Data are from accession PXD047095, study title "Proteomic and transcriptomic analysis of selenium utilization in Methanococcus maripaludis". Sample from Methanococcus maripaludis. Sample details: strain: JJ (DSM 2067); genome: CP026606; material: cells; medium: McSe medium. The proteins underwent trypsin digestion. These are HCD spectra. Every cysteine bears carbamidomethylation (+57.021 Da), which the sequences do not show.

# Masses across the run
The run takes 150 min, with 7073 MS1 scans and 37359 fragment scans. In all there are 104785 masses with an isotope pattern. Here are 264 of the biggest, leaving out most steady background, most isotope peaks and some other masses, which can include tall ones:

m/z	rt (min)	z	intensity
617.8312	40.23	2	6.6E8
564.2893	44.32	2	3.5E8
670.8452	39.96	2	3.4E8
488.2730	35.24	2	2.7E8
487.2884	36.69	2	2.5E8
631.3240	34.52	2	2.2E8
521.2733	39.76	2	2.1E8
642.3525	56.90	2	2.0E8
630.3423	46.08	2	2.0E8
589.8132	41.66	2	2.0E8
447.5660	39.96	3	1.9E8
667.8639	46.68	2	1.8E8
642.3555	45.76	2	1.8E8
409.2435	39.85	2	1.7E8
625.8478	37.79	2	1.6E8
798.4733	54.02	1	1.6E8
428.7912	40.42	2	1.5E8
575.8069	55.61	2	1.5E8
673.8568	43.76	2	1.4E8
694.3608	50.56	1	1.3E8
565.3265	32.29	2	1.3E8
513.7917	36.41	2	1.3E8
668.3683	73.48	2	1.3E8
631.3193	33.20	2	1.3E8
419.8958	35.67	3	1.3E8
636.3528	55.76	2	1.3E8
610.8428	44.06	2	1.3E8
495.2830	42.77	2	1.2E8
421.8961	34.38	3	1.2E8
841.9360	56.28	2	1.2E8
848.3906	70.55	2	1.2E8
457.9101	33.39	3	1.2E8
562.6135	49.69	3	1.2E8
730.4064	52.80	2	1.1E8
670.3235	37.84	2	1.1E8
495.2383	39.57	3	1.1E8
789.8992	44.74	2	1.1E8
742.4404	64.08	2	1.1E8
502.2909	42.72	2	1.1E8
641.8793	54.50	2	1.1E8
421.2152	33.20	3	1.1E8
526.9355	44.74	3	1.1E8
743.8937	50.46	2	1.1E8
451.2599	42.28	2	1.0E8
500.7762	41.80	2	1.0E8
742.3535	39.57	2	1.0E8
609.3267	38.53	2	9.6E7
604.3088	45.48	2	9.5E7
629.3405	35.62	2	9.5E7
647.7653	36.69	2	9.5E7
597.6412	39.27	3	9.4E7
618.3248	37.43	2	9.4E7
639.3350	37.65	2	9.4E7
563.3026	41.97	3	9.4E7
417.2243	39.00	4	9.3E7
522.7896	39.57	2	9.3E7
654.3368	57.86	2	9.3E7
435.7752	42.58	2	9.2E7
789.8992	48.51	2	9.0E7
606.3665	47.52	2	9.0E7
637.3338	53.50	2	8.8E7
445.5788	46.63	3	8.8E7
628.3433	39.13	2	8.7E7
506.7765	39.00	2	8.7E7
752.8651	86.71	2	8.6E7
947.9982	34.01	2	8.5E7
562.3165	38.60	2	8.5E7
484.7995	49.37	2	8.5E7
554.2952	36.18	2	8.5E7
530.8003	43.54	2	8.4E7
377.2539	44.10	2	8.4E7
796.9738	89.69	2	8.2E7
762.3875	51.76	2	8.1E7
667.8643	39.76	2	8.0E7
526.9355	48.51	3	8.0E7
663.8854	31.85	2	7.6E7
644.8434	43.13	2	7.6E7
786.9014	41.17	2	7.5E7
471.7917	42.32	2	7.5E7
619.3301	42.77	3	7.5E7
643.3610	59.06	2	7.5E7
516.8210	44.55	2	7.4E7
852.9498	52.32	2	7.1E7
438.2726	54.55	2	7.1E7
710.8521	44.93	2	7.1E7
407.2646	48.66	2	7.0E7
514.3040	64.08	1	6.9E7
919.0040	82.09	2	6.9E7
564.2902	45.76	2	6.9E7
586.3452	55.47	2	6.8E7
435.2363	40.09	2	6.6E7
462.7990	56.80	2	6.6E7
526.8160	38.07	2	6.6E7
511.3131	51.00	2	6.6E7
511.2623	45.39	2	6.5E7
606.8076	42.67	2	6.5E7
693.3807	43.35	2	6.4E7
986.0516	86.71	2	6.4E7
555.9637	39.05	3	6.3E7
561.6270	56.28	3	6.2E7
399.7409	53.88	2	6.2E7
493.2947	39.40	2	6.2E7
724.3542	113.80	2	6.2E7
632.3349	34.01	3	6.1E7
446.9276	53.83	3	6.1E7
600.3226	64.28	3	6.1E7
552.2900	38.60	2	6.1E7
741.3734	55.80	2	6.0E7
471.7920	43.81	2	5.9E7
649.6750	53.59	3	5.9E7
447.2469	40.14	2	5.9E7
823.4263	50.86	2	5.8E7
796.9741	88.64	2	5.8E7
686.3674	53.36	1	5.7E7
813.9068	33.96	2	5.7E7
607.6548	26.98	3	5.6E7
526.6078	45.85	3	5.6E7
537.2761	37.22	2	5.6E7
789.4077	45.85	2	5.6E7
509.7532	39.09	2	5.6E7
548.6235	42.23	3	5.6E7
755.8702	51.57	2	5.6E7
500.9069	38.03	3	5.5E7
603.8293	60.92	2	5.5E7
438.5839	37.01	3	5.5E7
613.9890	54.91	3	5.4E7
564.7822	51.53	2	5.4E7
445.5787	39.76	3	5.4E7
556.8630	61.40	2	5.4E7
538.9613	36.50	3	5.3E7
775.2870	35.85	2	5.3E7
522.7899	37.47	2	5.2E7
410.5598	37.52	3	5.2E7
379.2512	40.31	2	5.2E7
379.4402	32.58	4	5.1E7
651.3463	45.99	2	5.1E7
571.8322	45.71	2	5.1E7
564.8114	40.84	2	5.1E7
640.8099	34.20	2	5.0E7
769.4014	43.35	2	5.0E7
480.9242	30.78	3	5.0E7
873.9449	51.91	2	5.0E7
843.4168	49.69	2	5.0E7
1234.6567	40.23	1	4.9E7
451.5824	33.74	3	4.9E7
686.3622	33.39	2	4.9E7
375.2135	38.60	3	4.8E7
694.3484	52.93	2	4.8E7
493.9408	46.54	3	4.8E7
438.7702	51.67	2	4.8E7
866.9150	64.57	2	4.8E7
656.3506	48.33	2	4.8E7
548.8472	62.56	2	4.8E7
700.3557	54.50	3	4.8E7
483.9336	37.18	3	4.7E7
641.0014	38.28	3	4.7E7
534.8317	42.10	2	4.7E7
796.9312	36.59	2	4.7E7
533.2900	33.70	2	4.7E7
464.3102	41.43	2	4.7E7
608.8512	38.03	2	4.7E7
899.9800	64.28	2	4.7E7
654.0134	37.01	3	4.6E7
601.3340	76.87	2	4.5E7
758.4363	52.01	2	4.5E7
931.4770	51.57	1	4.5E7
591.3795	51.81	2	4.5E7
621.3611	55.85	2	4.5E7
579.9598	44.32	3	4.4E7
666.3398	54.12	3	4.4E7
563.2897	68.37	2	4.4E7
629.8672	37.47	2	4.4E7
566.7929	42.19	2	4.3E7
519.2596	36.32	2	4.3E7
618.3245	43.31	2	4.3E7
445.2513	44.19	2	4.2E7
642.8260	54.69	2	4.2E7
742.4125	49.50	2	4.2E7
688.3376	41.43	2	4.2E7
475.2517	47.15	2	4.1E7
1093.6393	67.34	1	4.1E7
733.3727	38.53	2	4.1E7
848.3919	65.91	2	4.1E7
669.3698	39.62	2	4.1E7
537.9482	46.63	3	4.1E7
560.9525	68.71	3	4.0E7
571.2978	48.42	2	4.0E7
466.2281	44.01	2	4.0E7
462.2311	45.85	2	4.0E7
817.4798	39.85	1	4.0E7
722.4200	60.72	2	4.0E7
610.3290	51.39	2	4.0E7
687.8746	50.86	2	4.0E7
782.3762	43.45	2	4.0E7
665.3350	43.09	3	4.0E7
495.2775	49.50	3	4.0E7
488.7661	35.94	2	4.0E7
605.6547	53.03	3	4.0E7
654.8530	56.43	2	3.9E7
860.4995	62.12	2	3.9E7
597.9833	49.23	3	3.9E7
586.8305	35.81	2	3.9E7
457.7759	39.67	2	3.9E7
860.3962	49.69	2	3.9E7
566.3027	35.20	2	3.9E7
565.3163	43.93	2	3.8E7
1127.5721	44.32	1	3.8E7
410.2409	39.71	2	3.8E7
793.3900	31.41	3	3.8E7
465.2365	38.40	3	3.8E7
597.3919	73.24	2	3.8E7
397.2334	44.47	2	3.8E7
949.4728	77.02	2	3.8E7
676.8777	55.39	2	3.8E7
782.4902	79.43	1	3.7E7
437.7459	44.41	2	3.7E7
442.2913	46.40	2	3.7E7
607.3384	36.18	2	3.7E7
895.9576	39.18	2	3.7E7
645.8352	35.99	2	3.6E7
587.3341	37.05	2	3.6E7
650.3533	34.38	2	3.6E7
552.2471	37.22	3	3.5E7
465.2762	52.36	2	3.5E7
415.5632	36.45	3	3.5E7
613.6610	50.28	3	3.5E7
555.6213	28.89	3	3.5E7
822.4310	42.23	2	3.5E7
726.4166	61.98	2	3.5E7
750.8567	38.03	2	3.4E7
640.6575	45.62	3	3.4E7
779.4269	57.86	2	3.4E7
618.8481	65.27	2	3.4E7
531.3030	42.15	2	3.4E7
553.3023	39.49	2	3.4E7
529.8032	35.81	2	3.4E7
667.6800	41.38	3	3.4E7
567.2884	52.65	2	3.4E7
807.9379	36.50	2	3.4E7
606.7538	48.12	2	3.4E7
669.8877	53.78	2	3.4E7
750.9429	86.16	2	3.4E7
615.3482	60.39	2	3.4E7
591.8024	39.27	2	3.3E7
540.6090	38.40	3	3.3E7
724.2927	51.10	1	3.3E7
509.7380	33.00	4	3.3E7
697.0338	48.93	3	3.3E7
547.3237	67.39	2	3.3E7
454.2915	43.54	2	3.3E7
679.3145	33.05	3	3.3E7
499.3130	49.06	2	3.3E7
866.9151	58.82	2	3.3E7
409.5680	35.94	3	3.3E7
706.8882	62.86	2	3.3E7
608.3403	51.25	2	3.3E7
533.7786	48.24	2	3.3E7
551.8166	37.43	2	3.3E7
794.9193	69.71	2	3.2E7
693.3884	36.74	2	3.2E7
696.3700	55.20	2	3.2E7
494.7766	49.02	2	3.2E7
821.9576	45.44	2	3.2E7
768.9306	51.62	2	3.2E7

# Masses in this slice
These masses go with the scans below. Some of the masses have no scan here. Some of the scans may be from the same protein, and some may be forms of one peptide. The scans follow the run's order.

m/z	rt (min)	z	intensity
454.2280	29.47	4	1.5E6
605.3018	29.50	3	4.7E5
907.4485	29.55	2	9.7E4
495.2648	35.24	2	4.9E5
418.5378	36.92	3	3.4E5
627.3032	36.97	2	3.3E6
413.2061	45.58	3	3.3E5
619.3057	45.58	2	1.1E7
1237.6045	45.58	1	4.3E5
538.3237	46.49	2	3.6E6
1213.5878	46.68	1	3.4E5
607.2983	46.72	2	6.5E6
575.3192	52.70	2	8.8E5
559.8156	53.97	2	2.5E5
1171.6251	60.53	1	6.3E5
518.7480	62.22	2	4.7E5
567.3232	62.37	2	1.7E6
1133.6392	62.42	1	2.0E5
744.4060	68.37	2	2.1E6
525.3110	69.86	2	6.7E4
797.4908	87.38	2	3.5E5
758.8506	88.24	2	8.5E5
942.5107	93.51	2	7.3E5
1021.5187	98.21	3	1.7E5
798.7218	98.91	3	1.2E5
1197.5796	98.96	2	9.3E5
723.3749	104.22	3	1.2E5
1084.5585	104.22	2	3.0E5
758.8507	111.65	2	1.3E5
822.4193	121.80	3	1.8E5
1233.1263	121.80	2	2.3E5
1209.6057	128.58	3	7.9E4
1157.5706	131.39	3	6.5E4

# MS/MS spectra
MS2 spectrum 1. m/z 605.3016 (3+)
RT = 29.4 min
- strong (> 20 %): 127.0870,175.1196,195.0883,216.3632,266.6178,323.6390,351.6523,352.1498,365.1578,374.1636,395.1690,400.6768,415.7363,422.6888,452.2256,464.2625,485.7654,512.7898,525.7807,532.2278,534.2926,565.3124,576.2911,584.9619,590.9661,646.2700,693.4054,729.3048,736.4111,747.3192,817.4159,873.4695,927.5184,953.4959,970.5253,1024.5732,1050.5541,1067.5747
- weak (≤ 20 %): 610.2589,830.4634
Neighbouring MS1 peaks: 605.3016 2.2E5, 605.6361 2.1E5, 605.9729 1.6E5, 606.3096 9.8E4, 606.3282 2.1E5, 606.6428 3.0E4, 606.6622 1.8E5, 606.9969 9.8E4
Matches:
  HGAEHNTPPHK(carb)INYR (good)
Fragment annotation: 175.1196 = y1; 195.0883 = b2; 266.6178 = b5++; 323.6390 = b6++; 365.1578 = b7-H2O++; 374.1636 = b7++; 395.1690 = b4; 422.6888 = b8++; 452.2256 = y3; 485.7654 = y7++; 525.7807 = y8-NH3++; 532.2278 = b5; 534.2926 = y8++; 565.3124 = y4; 646.2700 = b6; 729.3048 = b7-H2O; 736.4111 = y5; 747.3192 = b7; 873.4695 = y6; 953.4959 = y7-NH3; 970.5253 = y7; 1050.5541 = y8-NH3; 1067.5747 = y8

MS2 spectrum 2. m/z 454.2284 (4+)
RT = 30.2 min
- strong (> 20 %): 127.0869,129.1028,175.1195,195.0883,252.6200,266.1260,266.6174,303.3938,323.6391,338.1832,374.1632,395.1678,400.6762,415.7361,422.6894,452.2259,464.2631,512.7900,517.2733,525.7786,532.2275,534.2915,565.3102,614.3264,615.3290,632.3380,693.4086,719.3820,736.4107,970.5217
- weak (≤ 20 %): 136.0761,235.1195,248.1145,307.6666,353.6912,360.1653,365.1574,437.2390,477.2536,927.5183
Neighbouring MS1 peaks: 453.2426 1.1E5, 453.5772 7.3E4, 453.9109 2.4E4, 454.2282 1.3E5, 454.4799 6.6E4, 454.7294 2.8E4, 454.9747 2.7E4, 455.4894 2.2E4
The same neutral mass as scan 1, at another charge. Shared peaks include that scan's b7++, b8++, y1, y3, y4, y5, y7 and y8++.
Matches:
  HGAEHNTPPHK(carb)INYR (good)
Fragment annotation: 136.0761 = immonium Y; 175.1195 = y1; 195.0883 = b2; 235.1195 = internal-PH; 248.1145 = b3-H2O; 266.1260 = b3; 266.6174 = b5++; 323.6391 = b6++; 338.1832 = y2; 360.1653 = b10+++; 365.1574 = b7-H2O++; 374.1632 = b7++; 395.1678 = b4; 422.6894 = b8++; 437.2390 = y6++; 452.2259 = y3; 477.2536 = y7-NH3++; 525.7786 = y8-NH3++; 532.2275 = b5; 534.2915 = y8++; 565.3102 = y4; 719.3820 = y5-NH3; 736.4107 = y5; 970.5217 = y7

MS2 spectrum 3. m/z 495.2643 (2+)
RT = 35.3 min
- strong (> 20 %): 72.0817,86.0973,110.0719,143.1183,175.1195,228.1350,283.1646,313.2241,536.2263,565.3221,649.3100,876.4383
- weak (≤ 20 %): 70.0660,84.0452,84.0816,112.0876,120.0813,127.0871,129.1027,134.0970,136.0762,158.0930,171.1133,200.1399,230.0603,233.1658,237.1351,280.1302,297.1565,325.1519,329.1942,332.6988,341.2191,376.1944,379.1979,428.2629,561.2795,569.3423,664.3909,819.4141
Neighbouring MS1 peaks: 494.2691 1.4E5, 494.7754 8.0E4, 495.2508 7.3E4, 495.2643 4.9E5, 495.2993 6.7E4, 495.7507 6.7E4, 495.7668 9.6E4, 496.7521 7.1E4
Matches:
  LGGIICNSR (firm)
Fragment annotation: 86.0973 = immonium L/I; 112.0876 = immonium R-NH3; 143.1183 = a2; 158.0930 = y1-NH3; 171.1133 = b2; 175.1195 = y1; 200.1399 = a3; 228.1350 = b3; 313.2241 = a4; 341.2191 = b4; 376.1944 = y3; 536.2263 = y4; 649.3100 = y5; 819.4141 = y7; 876.4383 = y8

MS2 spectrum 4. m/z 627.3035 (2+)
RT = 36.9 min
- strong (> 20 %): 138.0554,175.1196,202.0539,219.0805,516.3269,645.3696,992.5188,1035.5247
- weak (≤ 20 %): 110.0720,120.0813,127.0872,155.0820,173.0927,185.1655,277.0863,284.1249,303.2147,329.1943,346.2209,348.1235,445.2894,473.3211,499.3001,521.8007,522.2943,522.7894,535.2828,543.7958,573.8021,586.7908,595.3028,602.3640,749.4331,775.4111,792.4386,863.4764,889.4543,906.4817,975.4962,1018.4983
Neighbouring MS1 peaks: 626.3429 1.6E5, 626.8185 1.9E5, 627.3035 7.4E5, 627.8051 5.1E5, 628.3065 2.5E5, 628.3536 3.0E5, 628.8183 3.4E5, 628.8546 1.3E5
Matches:
  AM(ox)ENFEAVK(carb)R (good)
Fragment annotation: 120.0813 = immonium F; 155.0820 = b2-CH4SO; 175.1196 = y1; 219.0805 = b2; 277.0863 = internal-M(ox)E; 284.1249 = b3-CH4SO; 329.1943 = y2-NH3; 346.2209 = y2; 348.1235 = b3; 445.2894 = y3; 499.3001 = y4-NH3; 516.3269 = y4; 595.3028 = precursor-CH4SO++; 645.3696 = y5; 775.4111 = y6-NH3; 792.4386 = y6; 889.4543 = y7-NH3; 906.4817 = y7; 1018.4983 = y8-NH3; 1035.5247 = y8

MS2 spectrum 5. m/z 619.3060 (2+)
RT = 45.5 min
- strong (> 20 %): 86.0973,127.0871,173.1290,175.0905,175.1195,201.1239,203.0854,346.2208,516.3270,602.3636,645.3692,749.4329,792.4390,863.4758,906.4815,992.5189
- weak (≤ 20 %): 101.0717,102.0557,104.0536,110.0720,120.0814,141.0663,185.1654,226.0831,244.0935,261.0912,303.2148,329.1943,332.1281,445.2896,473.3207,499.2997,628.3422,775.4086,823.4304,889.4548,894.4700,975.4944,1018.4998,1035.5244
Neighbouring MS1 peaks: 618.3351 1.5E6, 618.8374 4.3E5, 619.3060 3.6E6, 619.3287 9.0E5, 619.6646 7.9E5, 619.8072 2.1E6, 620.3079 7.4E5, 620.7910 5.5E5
Compared with scan 4, the neutral mass is about 15.99 Da lighter. Recurring here: that scan's y1, y2, y3, y4, y5, y6, y7 and y8. Moved by the same mass: that scan's b2 to 203.0854, b3 to 332.1281.
Matches:
  AMENFEAVK(carb)R (good)
Fragment annotation: 102.0557 = immonium E; 104.0536 = immonium M; 120.0814 = immonium F; 175.0905 = a2; 175.1195 = y1; 203.0854 = b2; 226.0831 = internal-EN-H2O; 244.0935 = internal-EN; 261.0912 = internal-ME; 329.1943 = y2-NH3; 332.1281 = b3; 346.2208 = y2; 445.2896 = y3; 499.2997 = y4-NH3; 516.3270 = y4; 628.3422 = y5-NH3; 645.3692 = y5; 775.4086 = y6-NH3; 792.4390 = y6; 889.4548 = y7-NH3; 906.4815 = y7; 1018.4998 = y8-NH3; 1035.5244 = y8

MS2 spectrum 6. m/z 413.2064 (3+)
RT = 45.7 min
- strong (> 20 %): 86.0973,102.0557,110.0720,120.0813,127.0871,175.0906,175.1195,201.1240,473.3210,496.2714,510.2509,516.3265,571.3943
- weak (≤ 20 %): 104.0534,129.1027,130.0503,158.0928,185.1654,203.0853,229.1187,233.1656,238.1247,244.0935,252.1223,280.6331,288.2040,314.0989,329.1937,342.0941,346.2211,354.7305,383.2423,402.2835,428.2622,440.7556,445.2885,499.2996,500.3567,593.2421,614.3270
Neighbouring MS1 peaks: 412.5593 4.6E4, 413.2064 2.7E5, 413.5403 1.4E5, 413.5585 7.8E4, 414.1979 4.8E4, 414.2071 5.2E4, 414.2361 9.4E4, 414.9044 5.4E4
The same neutral mass as scan 5, at another charge and at about the same time. Shared peaks include that scan's b2, y1, y2, y3 and y4.
Matches:
  AMENFEAVK(carb)R (good)
Fragment annotation: 102.0557 = immonium E; 104.0534 = immonium M; 120.0813 = immonium F; 158.0928 = y1-NH3; 175.0906 = a2; 175.1195 = y1; 203.0853 = b2; 329.1937 = y2-NH3; 346.2211 = y2; 428.2622 = y3-NH3; 445.2885 = y3; 499.2996 = y4-NH3; 516.3265 = y4; 593.2421 = b5

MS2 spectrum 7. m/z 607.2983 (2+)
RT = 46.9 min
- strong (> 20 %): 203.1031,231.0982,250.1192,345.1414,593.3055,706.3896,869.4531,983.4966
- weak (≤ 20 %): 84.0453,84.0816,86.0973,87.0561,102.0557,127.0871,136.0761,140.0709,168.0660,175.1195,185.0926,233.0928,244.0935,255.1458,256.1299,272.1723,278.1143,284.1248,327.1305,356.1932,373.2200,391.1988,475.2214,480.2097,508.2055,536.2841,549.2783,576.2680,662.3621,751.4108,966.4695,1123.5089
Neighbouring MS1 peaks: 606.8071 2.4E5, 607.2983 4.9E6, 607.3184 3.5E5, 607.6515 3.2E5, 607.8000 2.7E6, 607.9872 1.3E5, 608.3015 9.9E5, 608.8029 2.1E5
Matches:
  TENYLGYTPR (firm)
Fragment annotation: 84.0453 = immonium E-H2O; 86.0973 = immonium L/I; 87.0561 = immonium N; 102.0557 = immonium E; 136.0761 = immonium Y; 175.1195 = y1; 203.1031 = a2; 231.0982 = b2; 244.0935 = internal-EN; 250.1192 = internal-NY-CO; 255.1458 = y2-NH3; 272.1723 = y2; 278.1143 = internal-NY; 327.1305 = b3-H2O; 345.1414 = b3; 356.1932 = y3-NH3; 373.2200 = y3; 391.1988 = internal-NYL; 480.2097 = a4; 508.2055 = b4; 536.2841 = y4; 593.3055 = y5; 706.3896 = y6; 869.4531 = y7; 966.4695 = y8-NH3; 983.4966 = y8

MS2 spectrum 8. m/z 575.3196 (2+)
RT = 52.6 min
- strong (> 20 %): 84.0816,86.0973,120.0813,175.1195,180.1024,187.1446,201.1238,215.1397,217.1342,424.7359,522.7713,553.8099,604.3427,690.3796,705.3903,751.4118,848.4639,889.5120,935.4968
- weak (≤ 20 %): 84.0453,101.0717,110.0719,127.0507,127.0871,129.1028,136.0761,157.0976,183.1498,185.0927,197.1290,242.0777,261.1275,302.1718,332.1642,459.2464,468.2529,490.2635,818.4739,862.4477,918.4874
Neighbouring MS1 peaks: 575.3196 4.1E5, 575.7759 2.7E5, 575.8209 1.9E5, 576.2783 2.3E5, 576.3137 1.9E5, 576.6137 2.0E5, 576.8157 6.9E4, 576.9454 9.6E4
Matches:
  IM(ox)ALSSVGSLR (firm)
Fragment annotation: 86.0973 = immonium L/I; 175.1195 = y1; 197.1290 = b2-CH4SO; 261.1275 = b2; 332.1642 = b3; 705.3903 = y7; 818.4739 = y8; 889.5120 = y9

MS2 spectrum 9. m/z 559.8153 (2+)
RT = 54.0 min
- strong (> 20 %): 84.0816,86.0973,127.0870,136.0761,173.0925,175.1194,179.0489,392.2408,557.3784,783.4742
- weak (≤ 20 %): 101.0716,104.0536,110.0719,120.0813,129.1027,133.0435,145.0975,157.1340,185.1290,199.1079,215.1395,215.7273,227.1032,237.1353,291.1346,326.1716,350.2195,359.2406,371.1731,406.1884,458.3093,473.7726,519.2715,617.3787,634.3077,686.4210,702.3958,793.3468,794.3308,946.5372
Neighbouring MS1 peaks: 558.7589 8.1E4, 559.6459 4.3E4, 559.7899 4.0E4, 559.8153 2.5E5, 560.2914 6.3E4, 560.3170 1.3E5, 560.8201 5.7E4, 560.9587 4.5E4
Matches:
  TAYPEVVLAR (firm)
Fragment annotation: 86.0973 = immonium L/I; 136.0761 = immonium Y; 145.0975 = a2; 157.1340 = internal-LA-CO; 173.0925 = b2; 175.1194 = y1; 185.1290 = internal-LA; 199.1079 = internal-PE-CO; 227.1032 = internal-PE; 326.1716 = internal-PEV; 359.2406 = y3; 392.2408 = y7++; 458.3093 = y4; 473.7726 = y8++; 557.3784 = y5; 686.4210 = y6; 783.4742 = y7; 946.5372 = y8

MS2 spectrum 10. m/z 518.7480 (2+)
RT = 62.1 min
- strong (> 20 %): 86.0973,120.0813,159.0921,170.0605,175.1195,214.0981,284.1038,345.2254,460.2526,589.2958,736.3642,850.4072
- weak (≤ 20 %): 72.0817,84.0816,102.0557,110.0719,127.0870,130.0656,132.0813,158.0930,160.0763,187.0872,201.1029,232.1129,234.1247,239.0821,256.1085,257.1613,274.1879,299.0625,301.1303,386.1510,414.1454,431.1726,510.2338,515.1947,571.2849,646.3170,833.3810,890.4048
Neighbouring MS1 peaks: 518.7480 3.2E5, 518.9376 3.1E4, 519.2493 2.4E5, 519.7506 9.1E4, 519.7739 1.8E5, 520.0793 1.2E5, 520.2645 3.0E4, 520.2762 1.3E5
Matches:
  WNFEDAVR (firm)
Fragment annotation: 72.0817 = immonium V; 102.0557 = immonium E; 120.0813 = immonium F; 158.0930 = y1-NH3; 159.0921 = immonium W; 175.1195 = y1; 257.1613 = y2-NH3; 274.1879 = y2; 284.1038 = b2-NH3; 301.1303 = b2; 345.2254 = y3; 431.1726 = b3-NH3; 460.2526 = y4; 510.2338 = precursor-NH3++; 571.2849 = y5-H2O; 589.2958 = y5; 736.3642 = y6; 833.3810 = y7-NH3; 850.4072 = y7

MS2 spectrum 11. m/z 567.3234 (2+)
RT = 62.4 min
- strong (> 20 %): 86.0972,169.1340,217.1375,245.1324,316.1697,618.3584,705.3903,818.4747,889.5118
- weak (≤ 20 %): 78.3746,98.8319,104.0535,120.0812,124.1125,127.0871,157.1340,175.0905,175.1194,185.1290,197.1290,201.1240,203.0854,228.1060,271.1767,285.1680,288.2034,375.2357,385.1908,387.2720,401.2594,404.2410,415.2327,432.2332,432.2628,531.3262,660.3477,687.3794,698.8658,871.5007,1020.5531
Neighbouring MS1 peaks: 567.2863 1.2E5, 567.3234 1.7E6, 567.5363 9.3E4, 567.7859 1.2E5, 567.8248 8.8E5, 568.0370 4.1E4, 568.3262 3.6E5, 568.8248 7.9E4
Against scan 8, this peptide measures about 15.99 Da lighter. Recurring here: scan 8's y1, y7, y8 and y9. Moved by the same mass: scan 8's b2 to 245.1324, b3 to 316.1697.
Matches:
  IMALSSVGSLR (firm)
Fragment annotation: 86.0972 = immonium L/I; 104.0535 = immonium M; 157.1340 = internal-AL-CO; 175.0905 = internal-MA-CO; 175.1194 = y1; 185.1290 = internal-AL; 201.1240 = internal-LS; 203.0854 = internal-MA; 217.1375 = a2; 245.1324 = b2; 271.1767 = y2-NH3; 288.2034 = y2; 316.1697 = b3; 375.2357 = y3; 415.2327 = y4-NH3; 531.3262 = y5; 618.3584 = y6; 687.3794 = y7-H2O; 705.3903 = y7; 818.4747 = y8; 871.5007 = y9-H2O; 889.5118 = y9; 1020.5531 = y10

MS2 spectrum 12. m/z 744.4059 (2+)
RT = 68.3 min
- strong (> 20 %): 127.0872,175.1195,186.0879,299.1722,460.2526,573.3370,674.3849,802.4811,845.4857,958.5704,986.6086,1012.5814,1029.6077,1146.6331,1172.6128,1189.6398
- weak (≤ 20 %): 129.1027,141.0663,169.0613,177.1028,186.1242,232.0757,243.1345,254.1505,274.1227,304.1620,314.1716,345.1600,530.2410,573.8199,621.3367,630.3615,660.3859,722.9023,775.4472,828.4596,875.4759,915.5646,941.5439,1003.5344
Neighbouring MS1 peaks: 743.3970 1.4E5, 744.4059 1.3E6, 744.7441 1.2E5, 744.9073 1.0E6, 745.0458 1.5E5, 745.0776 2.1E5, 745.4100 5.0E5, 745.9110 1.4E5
Matches:
  ANICALK(carb)TLGVER (good)
Fragment annotation: 169.0613 = b2-NH3; 175.1195 = y1; 186.0879 = b2; 232.0757 = internal-CA; 274.1227 = internal-IC; 299.1722 = b3; 304.1620 = y2; 345.1600 = internal-ICA; 460.2526 = y4; 530.2410 = b5; 573.3370 = y5; 674.3849 = y6; 828.4596 = y7-NH3; 845.4857 = y7; 941.5439 = y8-NH3; 958.5704 = y8; 1012.5814 = y9-NH3; 1029.6077 = y9; 1172.6128 = y10-NH3; 1189.6398 = y10

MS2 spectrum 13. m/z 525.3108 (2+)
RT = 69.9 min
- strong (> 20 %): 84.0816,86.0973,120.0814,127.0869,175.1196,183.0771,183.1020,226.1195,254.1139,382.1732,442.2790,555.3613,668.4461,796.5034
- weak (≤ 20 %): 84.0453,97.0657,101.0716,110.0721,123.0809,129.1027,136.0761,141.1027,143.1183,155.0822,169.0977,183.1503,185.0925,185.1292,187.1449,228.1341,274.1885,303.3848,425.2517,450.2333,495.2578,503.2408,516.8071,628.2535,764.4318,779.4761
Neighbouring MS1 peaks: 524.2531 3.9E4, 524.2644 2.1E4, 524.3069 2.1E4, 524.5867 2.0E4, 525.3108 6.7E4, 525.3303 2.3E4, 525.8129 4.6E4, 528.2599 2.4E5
Matches:
  (fo)-GPAQIIPAVR (good)
Fragment annotation: 84.0453 = immonium Q-NH3; 86.0973 = immonium L/I; 101.0716 = immonium Q; 141.1027 = internal-PA-CO; 155.0822 = a2; 169.0977 = internal-PA; 175.1196 = y1; 183.0771 = b2; 226.1195 = a3; 254.1139 = b3; 274.1885 = y2; 382.1732 = b4; 425.2517 = y4-NH3; 442.2790 = y4; 495.2578 = b5; 555.3613 = y5; 668.4461 = y6; 779.4761 = y7-NH3; 796.5034 = y7

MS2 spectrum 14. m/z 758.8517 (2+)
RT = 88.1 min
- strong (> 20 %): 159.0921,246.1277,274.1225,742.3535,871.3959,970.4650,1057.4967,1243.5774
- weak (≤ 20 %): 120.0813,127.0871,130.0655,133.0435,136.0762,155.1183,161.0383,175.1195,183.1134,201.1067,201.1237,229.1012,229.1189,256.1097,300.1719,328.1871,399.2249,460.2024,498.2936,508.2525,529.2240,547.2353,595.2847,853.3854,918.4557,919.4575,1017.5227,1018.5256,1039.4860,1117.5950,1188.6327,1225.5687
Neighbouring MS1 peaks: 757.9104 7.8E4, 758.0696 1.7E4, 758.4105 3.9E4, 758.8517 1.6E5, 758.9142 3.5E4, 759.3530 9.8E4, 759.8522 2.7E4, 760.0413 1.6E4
Matches:
  CLWSVEFSGFER (firm)
Fragment annotation: 120.0813 = immonium F; 133.0435 = a1; 159.0921 = immonium W; 175.1195 = y1; 201.1237 = internal-VE-CO; 229.1189 = internal-VE; 246.1277 = a2; 256.1097 = b2-H2O; 274.1225 = b2; 300.1719 = internal-LW; 460.2024 = b3; 508.2525 = y4; 529.2240 = b4-H2O; 547.2353 = b4; 595.2847 = y5; 742.3535 = y6; 853.3854 = y7-H2O; 871.3959 = y7; 970.4650 = y8; 1039.4860 = y9-H2O; 1057.4967 = y9; 1225.5687 = y10-H2O; 1243.5774 = y10

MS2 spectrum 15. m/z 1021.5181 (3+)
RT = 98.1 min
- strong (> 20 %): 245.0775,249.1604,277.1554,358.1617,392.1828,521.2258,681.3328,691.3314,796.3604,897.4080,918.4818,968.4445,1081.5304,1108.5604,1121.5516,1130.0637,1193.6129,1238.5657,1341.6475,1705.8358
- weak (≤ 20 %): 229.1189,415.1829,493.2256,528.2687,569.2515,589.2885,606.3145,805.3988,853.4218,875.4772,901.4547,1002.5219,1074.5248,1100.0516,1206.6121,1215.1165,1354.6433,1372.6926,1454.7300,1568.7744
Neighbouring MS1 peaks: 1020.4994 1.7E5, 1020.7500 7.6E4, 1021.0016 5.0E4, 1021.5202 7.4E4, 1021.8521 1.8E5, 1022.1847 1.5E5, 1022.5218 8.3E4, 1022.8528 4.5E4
Matches:
  YLDEIGIPDLGK(carb)HNLPYIATDSTFGNR (fair)
Fragment annotation: 229.1189 = internal-LD; 245.0775 = internal-DE; 249.1604 = a2; 277.1554 = b2; 358.1617 = internal-LDE; 392.1828 = b3; 415.1829 = internal-DEIG; 521.2258 = b4; 681.3328 = y6; 691.3314 = b6; 796.3604 = y7; 853.4218 = y15++; 897.4080 = y8; 968.4445 = y9; 1081.5304 = y10; 1121.5516 = y20-NH3++; 1130.0637 = y20++; 1206.6121 = y22-NH3++; 1215.1165 = y22++; 1341.6475 = y12; 1454.7300 = y13; 1568.7744 = y14; 1705.8358 = y15

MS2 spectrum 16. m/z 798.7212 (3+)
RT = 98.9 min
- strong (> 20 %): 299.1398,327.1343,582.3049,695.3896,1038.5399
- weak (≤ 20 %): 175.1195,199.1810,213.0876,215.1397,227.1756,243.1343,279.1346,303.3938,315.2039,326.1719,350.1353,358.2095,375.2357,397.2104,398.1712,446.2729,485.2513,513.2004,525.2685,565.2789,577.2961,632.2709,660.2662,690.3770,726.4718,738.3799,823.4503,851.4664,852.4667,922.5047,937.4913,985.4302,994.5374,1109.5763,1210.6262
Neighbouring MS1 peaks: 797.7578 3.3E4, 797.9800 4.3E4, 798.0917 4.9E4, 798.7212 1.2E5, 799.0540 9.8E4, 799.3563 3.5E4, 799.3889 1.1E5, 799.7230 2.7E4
Matches:
  YYADFPDIAQTATNQIPFYR (firm)
Fragment annotation: 175.1195 = y1; 213.0876 = internal-PD; 299.1398 = a2; 326.1719 = internal-PDI; 327.1343 = b2; 350.1353 = internal-YAD; 397.2104 = internal-PDIA; 398.1712 = b3; 485.2513 = y3; 513.2004 = b4; 525.2685 = internal-PDIAQ; 565.2789 = y4-NH3; 582.3049 = y4; 632.2709 = a5; 660.2662 = b5; 695.3896 = y5; 823.4503 = y6; 937.4913 = y7; 985.4302 = b8; 1038.5399 = y8; 1109.5763 = y9; 1210.6262 = y10

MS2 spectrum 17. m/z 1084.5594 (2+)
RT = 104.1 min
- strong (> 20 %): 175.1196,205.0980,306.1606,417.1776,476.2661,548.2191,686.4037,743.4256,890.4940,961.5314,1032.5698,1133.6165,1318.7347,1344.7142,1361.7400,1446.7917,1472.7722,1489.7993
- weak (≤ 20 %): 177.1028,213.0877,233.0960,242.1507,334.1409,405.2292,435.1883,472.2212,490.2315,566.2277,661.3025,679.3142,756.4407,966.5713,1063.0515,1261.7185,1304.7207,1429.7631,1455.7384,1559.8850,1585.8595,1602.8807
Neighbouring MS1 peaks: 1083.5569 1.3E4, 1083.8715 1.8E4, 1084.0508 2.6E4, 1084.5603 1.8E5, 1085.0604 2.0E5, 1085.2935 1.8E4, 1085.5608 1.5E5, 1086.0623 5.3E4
Matches:
  GFETMLQGK(carb)TAAFGPIAVMR (good)
Fragment annotation: 175.1196 = y1; 177.1028 = a2; 205.0980 = b2; 233.0960 = internal-TM; 242.1507 = internal-LQ; 306.1606 = y2; 334.1409 = b3; 405.2292 = y3; 417.1776 = b4-H2O; 435.1883 = b4; 476.2661 = y4; 548.2191 = b5-H2O; 566.2277 = b5; 661.3025 = b6-H2O; 679.3142 = b6; 686.4037 = y6; 743.4256 = y7; 890.4940 = y8; 961.5314 = y9; 1032.5698 = y10; 1133.6165 = y11; 1304.7207 = y12; 1344.7142 = y13-NH3; 1361.7400 = y13; 1472.7722 = y14-NH3; 1489.7993 = y14; 1585.8595 = y15-NH3; 1602.8807 = y15

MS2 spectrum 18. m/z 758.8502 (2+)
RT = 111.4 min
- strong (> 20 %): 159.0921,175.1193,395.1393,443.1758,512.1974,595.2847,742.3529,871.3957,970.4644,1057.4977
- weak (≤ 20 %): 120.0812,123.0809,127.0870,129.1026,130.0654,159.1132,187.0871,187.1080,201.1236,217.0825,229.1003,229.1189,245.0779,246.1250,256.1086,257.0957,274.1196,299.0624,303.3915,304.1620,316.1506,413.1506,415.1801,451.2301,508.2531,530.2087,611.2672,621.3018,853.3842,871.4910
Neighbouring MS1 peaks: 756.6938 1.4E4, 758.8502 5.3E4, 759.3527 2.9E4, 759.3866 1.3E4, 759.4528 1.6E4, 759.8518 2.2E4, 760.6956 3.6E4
The same precursor as scan 14, but 23 min later. Recurring here: that scan's b2, y1, y4, y5, y6, y7, y8 and y9.
Matches:
  CLWSVEFSGFER (firm)
Fragment annotation: 120.0812 = immonium F; 159.0921 = immonium W; 159.1132 = internal-SV-CO; 175.1193 = y1; 187.1080 = internal-SV; 201.1236 = internal-VE-CO; 229.1189 = internal-VE; 246.1250 = a2; 256.1086 = b2-H2O; 274.1196 = b2; 304.1620 = y2; 316.1506 = internal-SVE; 451.2301 = y3; 508.2531 = y4; 595.2847 = y5; 742.3529 = y6; 853.3842 = y7-H2O; 871.3957 = y7; 970.4644 = y8; 1057.4977 = y9

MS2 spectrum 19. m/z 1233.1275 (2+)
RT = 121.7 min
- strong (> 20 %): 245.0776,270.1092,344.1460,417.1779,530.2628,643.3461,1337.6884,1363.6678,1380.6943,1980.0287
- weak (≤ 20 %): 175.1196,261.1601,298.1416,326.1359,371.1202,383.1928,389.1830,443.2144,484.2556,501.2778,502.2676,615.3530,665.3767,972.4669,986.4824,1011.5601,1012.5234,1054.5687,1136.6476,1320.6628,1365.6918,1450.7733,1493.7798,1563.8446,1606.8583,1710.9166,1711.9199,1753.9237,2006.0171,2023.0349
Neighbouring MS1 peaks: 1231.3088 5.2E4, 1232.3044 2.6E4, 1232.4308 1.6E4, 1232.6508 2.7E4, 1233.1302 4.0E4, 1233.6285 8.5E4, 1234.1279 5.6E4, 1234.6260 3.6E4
Matches:
  EDVVPGDFLIPNDFLEFTK(carb)AR (good)
Fragment annotation: 175.1196 = y1; 245.0776 = b2; 261.1601 = internal-FL; 270.1092 = internal-PGD; 326.1359 = b3-H2O; 344.1460 = b3; 417.1779 = internal-PGDF; 443.2144 = b4; 501.2778 = y4-NH3; 530.2628 = internal-PGDFL; 643.3461 = internal-PGDFLI; 665.3767 = y5; 972.4669 = b9; 1054.5687 = y8; 1363.6678 = y11-NH3; 1380.6943 = y11; 1493.7798 = y12; 1606.8583 = y13; 1753.9237 = y14; 2006.0171 = y17-NH3; 2023.0349 = y17

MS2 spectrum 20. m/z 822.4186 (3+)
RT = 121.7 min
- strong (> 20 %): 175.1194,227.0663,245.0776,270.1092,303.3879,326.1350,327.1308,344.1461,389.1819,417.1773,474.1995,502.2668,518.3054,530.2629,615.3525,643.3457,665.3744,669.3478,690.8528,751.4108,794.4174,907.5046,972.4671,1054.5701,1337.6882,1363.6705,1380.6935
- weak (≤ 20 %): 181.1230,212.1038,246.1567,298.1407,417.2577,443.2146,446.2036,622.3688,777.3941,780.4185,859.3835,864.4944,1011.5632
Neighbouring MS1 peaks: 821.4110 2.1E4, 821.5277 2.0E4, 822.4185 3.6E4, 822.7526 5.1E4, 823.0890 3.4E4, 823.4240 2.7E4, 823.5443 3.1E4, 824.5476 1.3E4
The same neutral mass as scan 19, at another charge and at about the same time. The peaks in common include scan 19's b2, b3, b4, b9, y1, y5, y8 and y11.
Matches:
  EDVVPGDFLIPNDFLEFTK(carb)AR (good)
Fragment annotation: 175.1194 = y1; 212.1038 = internal-PN; 227.0663 = b2-H2O; 245.0776 = b2; 246.1567 = y2; 270.1092 = internal-PGD; 326.1350 = b3-H2O; 327.1308 = internal-PND; 344.1461 = b3; 417.1773 = internal-PGDF; 417.2577 = y3; 443.2146 = b4; 474.1995 = internal-PNDF; 518.3054 = y4; 530.2629 = internal-PGDFL; 643.3457 = internal-PGDFLI; 665.3744 = y5; 690.8528 = y11++; 777.3941 = y6-NH3; 794.4174 = y6; 859.3835 = b8; 907.5046 = y7; 972.4671 = b9; 1054.5701 = y8; 1363.6705 = y11-NH3; 1380.6935 = y11

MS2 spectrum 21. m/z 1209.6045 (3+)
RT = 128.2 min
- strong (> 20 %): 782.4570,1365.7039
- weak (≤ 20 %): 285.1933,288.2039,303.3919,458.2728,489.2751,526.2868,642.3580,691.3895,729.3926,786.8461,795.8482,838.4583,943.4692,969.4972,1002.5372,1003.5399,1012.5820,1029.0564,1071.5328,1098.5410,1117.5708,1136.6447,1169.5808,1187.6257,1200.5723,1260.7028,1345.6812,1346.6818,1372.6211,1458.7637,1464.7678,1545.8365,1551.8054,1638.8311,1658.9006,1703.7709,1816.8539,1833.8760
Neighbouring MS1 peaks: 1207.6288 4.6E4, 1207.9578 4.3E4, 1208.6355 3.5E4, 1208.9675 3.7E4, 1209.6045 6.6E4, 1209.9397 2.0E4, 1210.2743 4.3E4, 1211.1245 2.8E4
Matches:
  RGQILDMEQEGDMSIIK(me)SSVPVAE(me)M(ox)FGFAGAIR (speculative)
Fragment annotation: 288.2039 = y2; 691.3895 = y7; 786.8461 = b14-H2O++; 795.8482 = b14++; 838.4583 = y8; 943.4692 = b8; 1071.5328 = b9; 1200.5723 = b10; 1372.6211 = b12; 1703.7709 = b15; 1816.8539 = b16

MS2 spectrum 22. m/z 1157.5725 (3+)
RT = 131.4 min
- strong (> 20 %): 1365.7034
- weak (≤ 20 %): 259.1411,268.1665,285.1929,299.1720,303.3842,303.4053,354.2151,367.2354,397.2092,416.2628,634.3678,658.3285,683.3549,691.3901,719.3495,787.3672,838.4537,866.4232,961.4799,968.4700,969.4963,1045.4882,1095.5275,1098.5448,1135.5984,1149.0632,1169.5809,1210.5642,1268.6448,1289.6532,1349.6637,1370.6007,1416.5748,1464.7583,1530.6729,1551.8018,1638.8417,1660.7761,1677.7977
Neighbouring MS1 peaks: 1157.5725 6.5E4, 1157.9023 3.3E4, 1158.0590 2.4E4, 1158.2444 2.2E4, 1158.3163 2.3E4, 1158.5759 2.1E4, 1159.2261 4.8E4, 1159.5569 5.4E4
Matches: unknown

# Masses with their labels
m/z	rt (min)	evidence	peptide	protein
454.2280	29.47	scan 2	HGAEHNTPPHK(carb)INYR	Probable S-methyl-5'-thioinosine phosphorylase (A0A2L1CAF0)
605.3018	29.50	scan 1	HGAEHNTPPHK(carb)INYR	Probable S-methyl-5'-thioinosine phosphorylase (A0A2L1CAF0)
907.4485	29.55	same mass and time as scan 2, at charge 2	HGAEHNTPPHK(carb)INYR	Probable S-methyl-5'-thioinosine phosphorylase (A0A2L1CAF0)
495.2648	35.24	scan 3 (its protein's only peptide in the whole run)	LGGIICNSR	nifH (rests on one peptide)
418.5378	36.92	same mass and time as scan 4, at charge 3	AM(ox)ENFEAVK(carb)R	fruA
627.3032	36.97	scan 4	AM(ox)ENFEAVK(carb)R	fruA
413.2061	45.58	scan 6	AMENFEAVK(carb)R	fruA
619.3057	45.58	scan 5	AMENFEAVK(carb)R	fruA
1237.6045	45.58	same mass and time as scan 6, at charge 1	AMENFEAVK(carb)R	fruA
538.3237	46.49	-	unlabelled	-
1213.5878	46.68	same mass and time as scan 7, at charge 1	TENYLGYTPR	hldD
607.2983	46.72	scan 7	TENYLGYTPR	hldD
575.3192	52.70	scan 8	IM(ox)ALSSVGSLR	Probable S-methyl-5'-thioinosine phosphorylase (A0A2L1CAF0)
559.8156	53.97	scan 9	TAYPEVVLAR	Probable S-methyl-5'-thioinosine phosphorylase (A0A2L1CAF0)
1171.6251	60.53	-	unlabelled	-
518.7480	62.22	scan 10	WNFEDAVR	hldD
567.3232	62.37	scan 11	IMALSSVGSLR	Probable S-methyl-5'-thioinosine phosphorylase (A0A2L1CAF0)
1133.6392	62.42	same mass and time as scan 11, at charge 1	IMALSSVGSLR	Probable S-methyl-5'-thioinosine phosphorylase (A0A2L1CAF0)
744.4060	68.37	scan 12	ANICALK(carb)TLGVER	Probable S-methyl-5'-thioinosine phosphorylase (A0A2L1CAF0)
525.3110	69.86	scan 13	(fo)-GPAQIIPAVR	fusA
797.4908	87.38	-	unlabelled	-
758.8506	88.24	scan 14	CLWSVEFSGFER	fusA
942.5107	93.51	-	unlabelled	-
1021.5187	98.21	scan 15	YLDEIGIPDLGK(carb)HNLPYIATDSTFGNR (uncertain)	fruA, if the peptide is right
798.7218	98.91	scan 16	YYADFPDIAQTATNQIPFYR	fruA
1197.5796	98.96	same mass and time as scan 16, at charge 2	YYADFPDIAQTATNQIPFYR	fruA
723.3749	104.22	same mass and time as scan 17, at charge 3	GFETMLQGK(carb)TAAFGPIAVMR	fruA
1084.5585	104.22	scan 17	GFETMLQGK(carb)TAAFGPIAVMR	fruA
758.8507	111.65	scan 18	CLWSVEFSGFER	fusA
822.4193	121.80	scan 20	EDVVPGDFLIPNDFLEFTK(carb)AR	Probable S-methyl-5'-thioinosine phosphorylase (A0A2L1CAF0)
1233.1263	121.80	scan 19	EDVVPGDFLIPNDFLEFTK(carb)AR	Probable S-methyl-5'-thioinosine phosphorylase (A0A2L1CAF0)
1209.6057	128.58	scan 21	RGQILDMEQEGDMSIIK(me)SSVPVAE(me)M(ox)FGFAGAIR (only a guess)	fusA, if the peptide is right
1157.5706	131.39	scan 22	unlabelled	-

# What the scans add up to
- Scans 1, 2, 8, 9, 11, 12, 19 and 20: 5 peptides of Probable S-methyl-5'-thioinosine phosphorylase (MMJJ_09000, A0A2L1CAF0). These scans cover residues 52-111 and 183-192 of its 260 residues.
- Scans 4, 5, 6, 16 and 17: 3 peptides of Coenzyme F420 hydrogenase subunit alpha (fruA, A0A2L1CBU4). These scans cover residues 42-61, 242-261 and 293-302 of its 414 residues. Scan 15 may belong here too.
- Scans 7 and 10: 2 peptides of ADP-L-glycero-D-manno-heptose-6-epimerase (hldD, A0A2L1CCP3). These scans cover residues 286-303 of its 316 residues.
- Scans 13, 14 and 18: 2 peptides of Elongation factor 2 (fusA, Q6LXI2). These scans cover residues 605-614 and 694-705 of its 727 residues. Scan 21 may belong here too.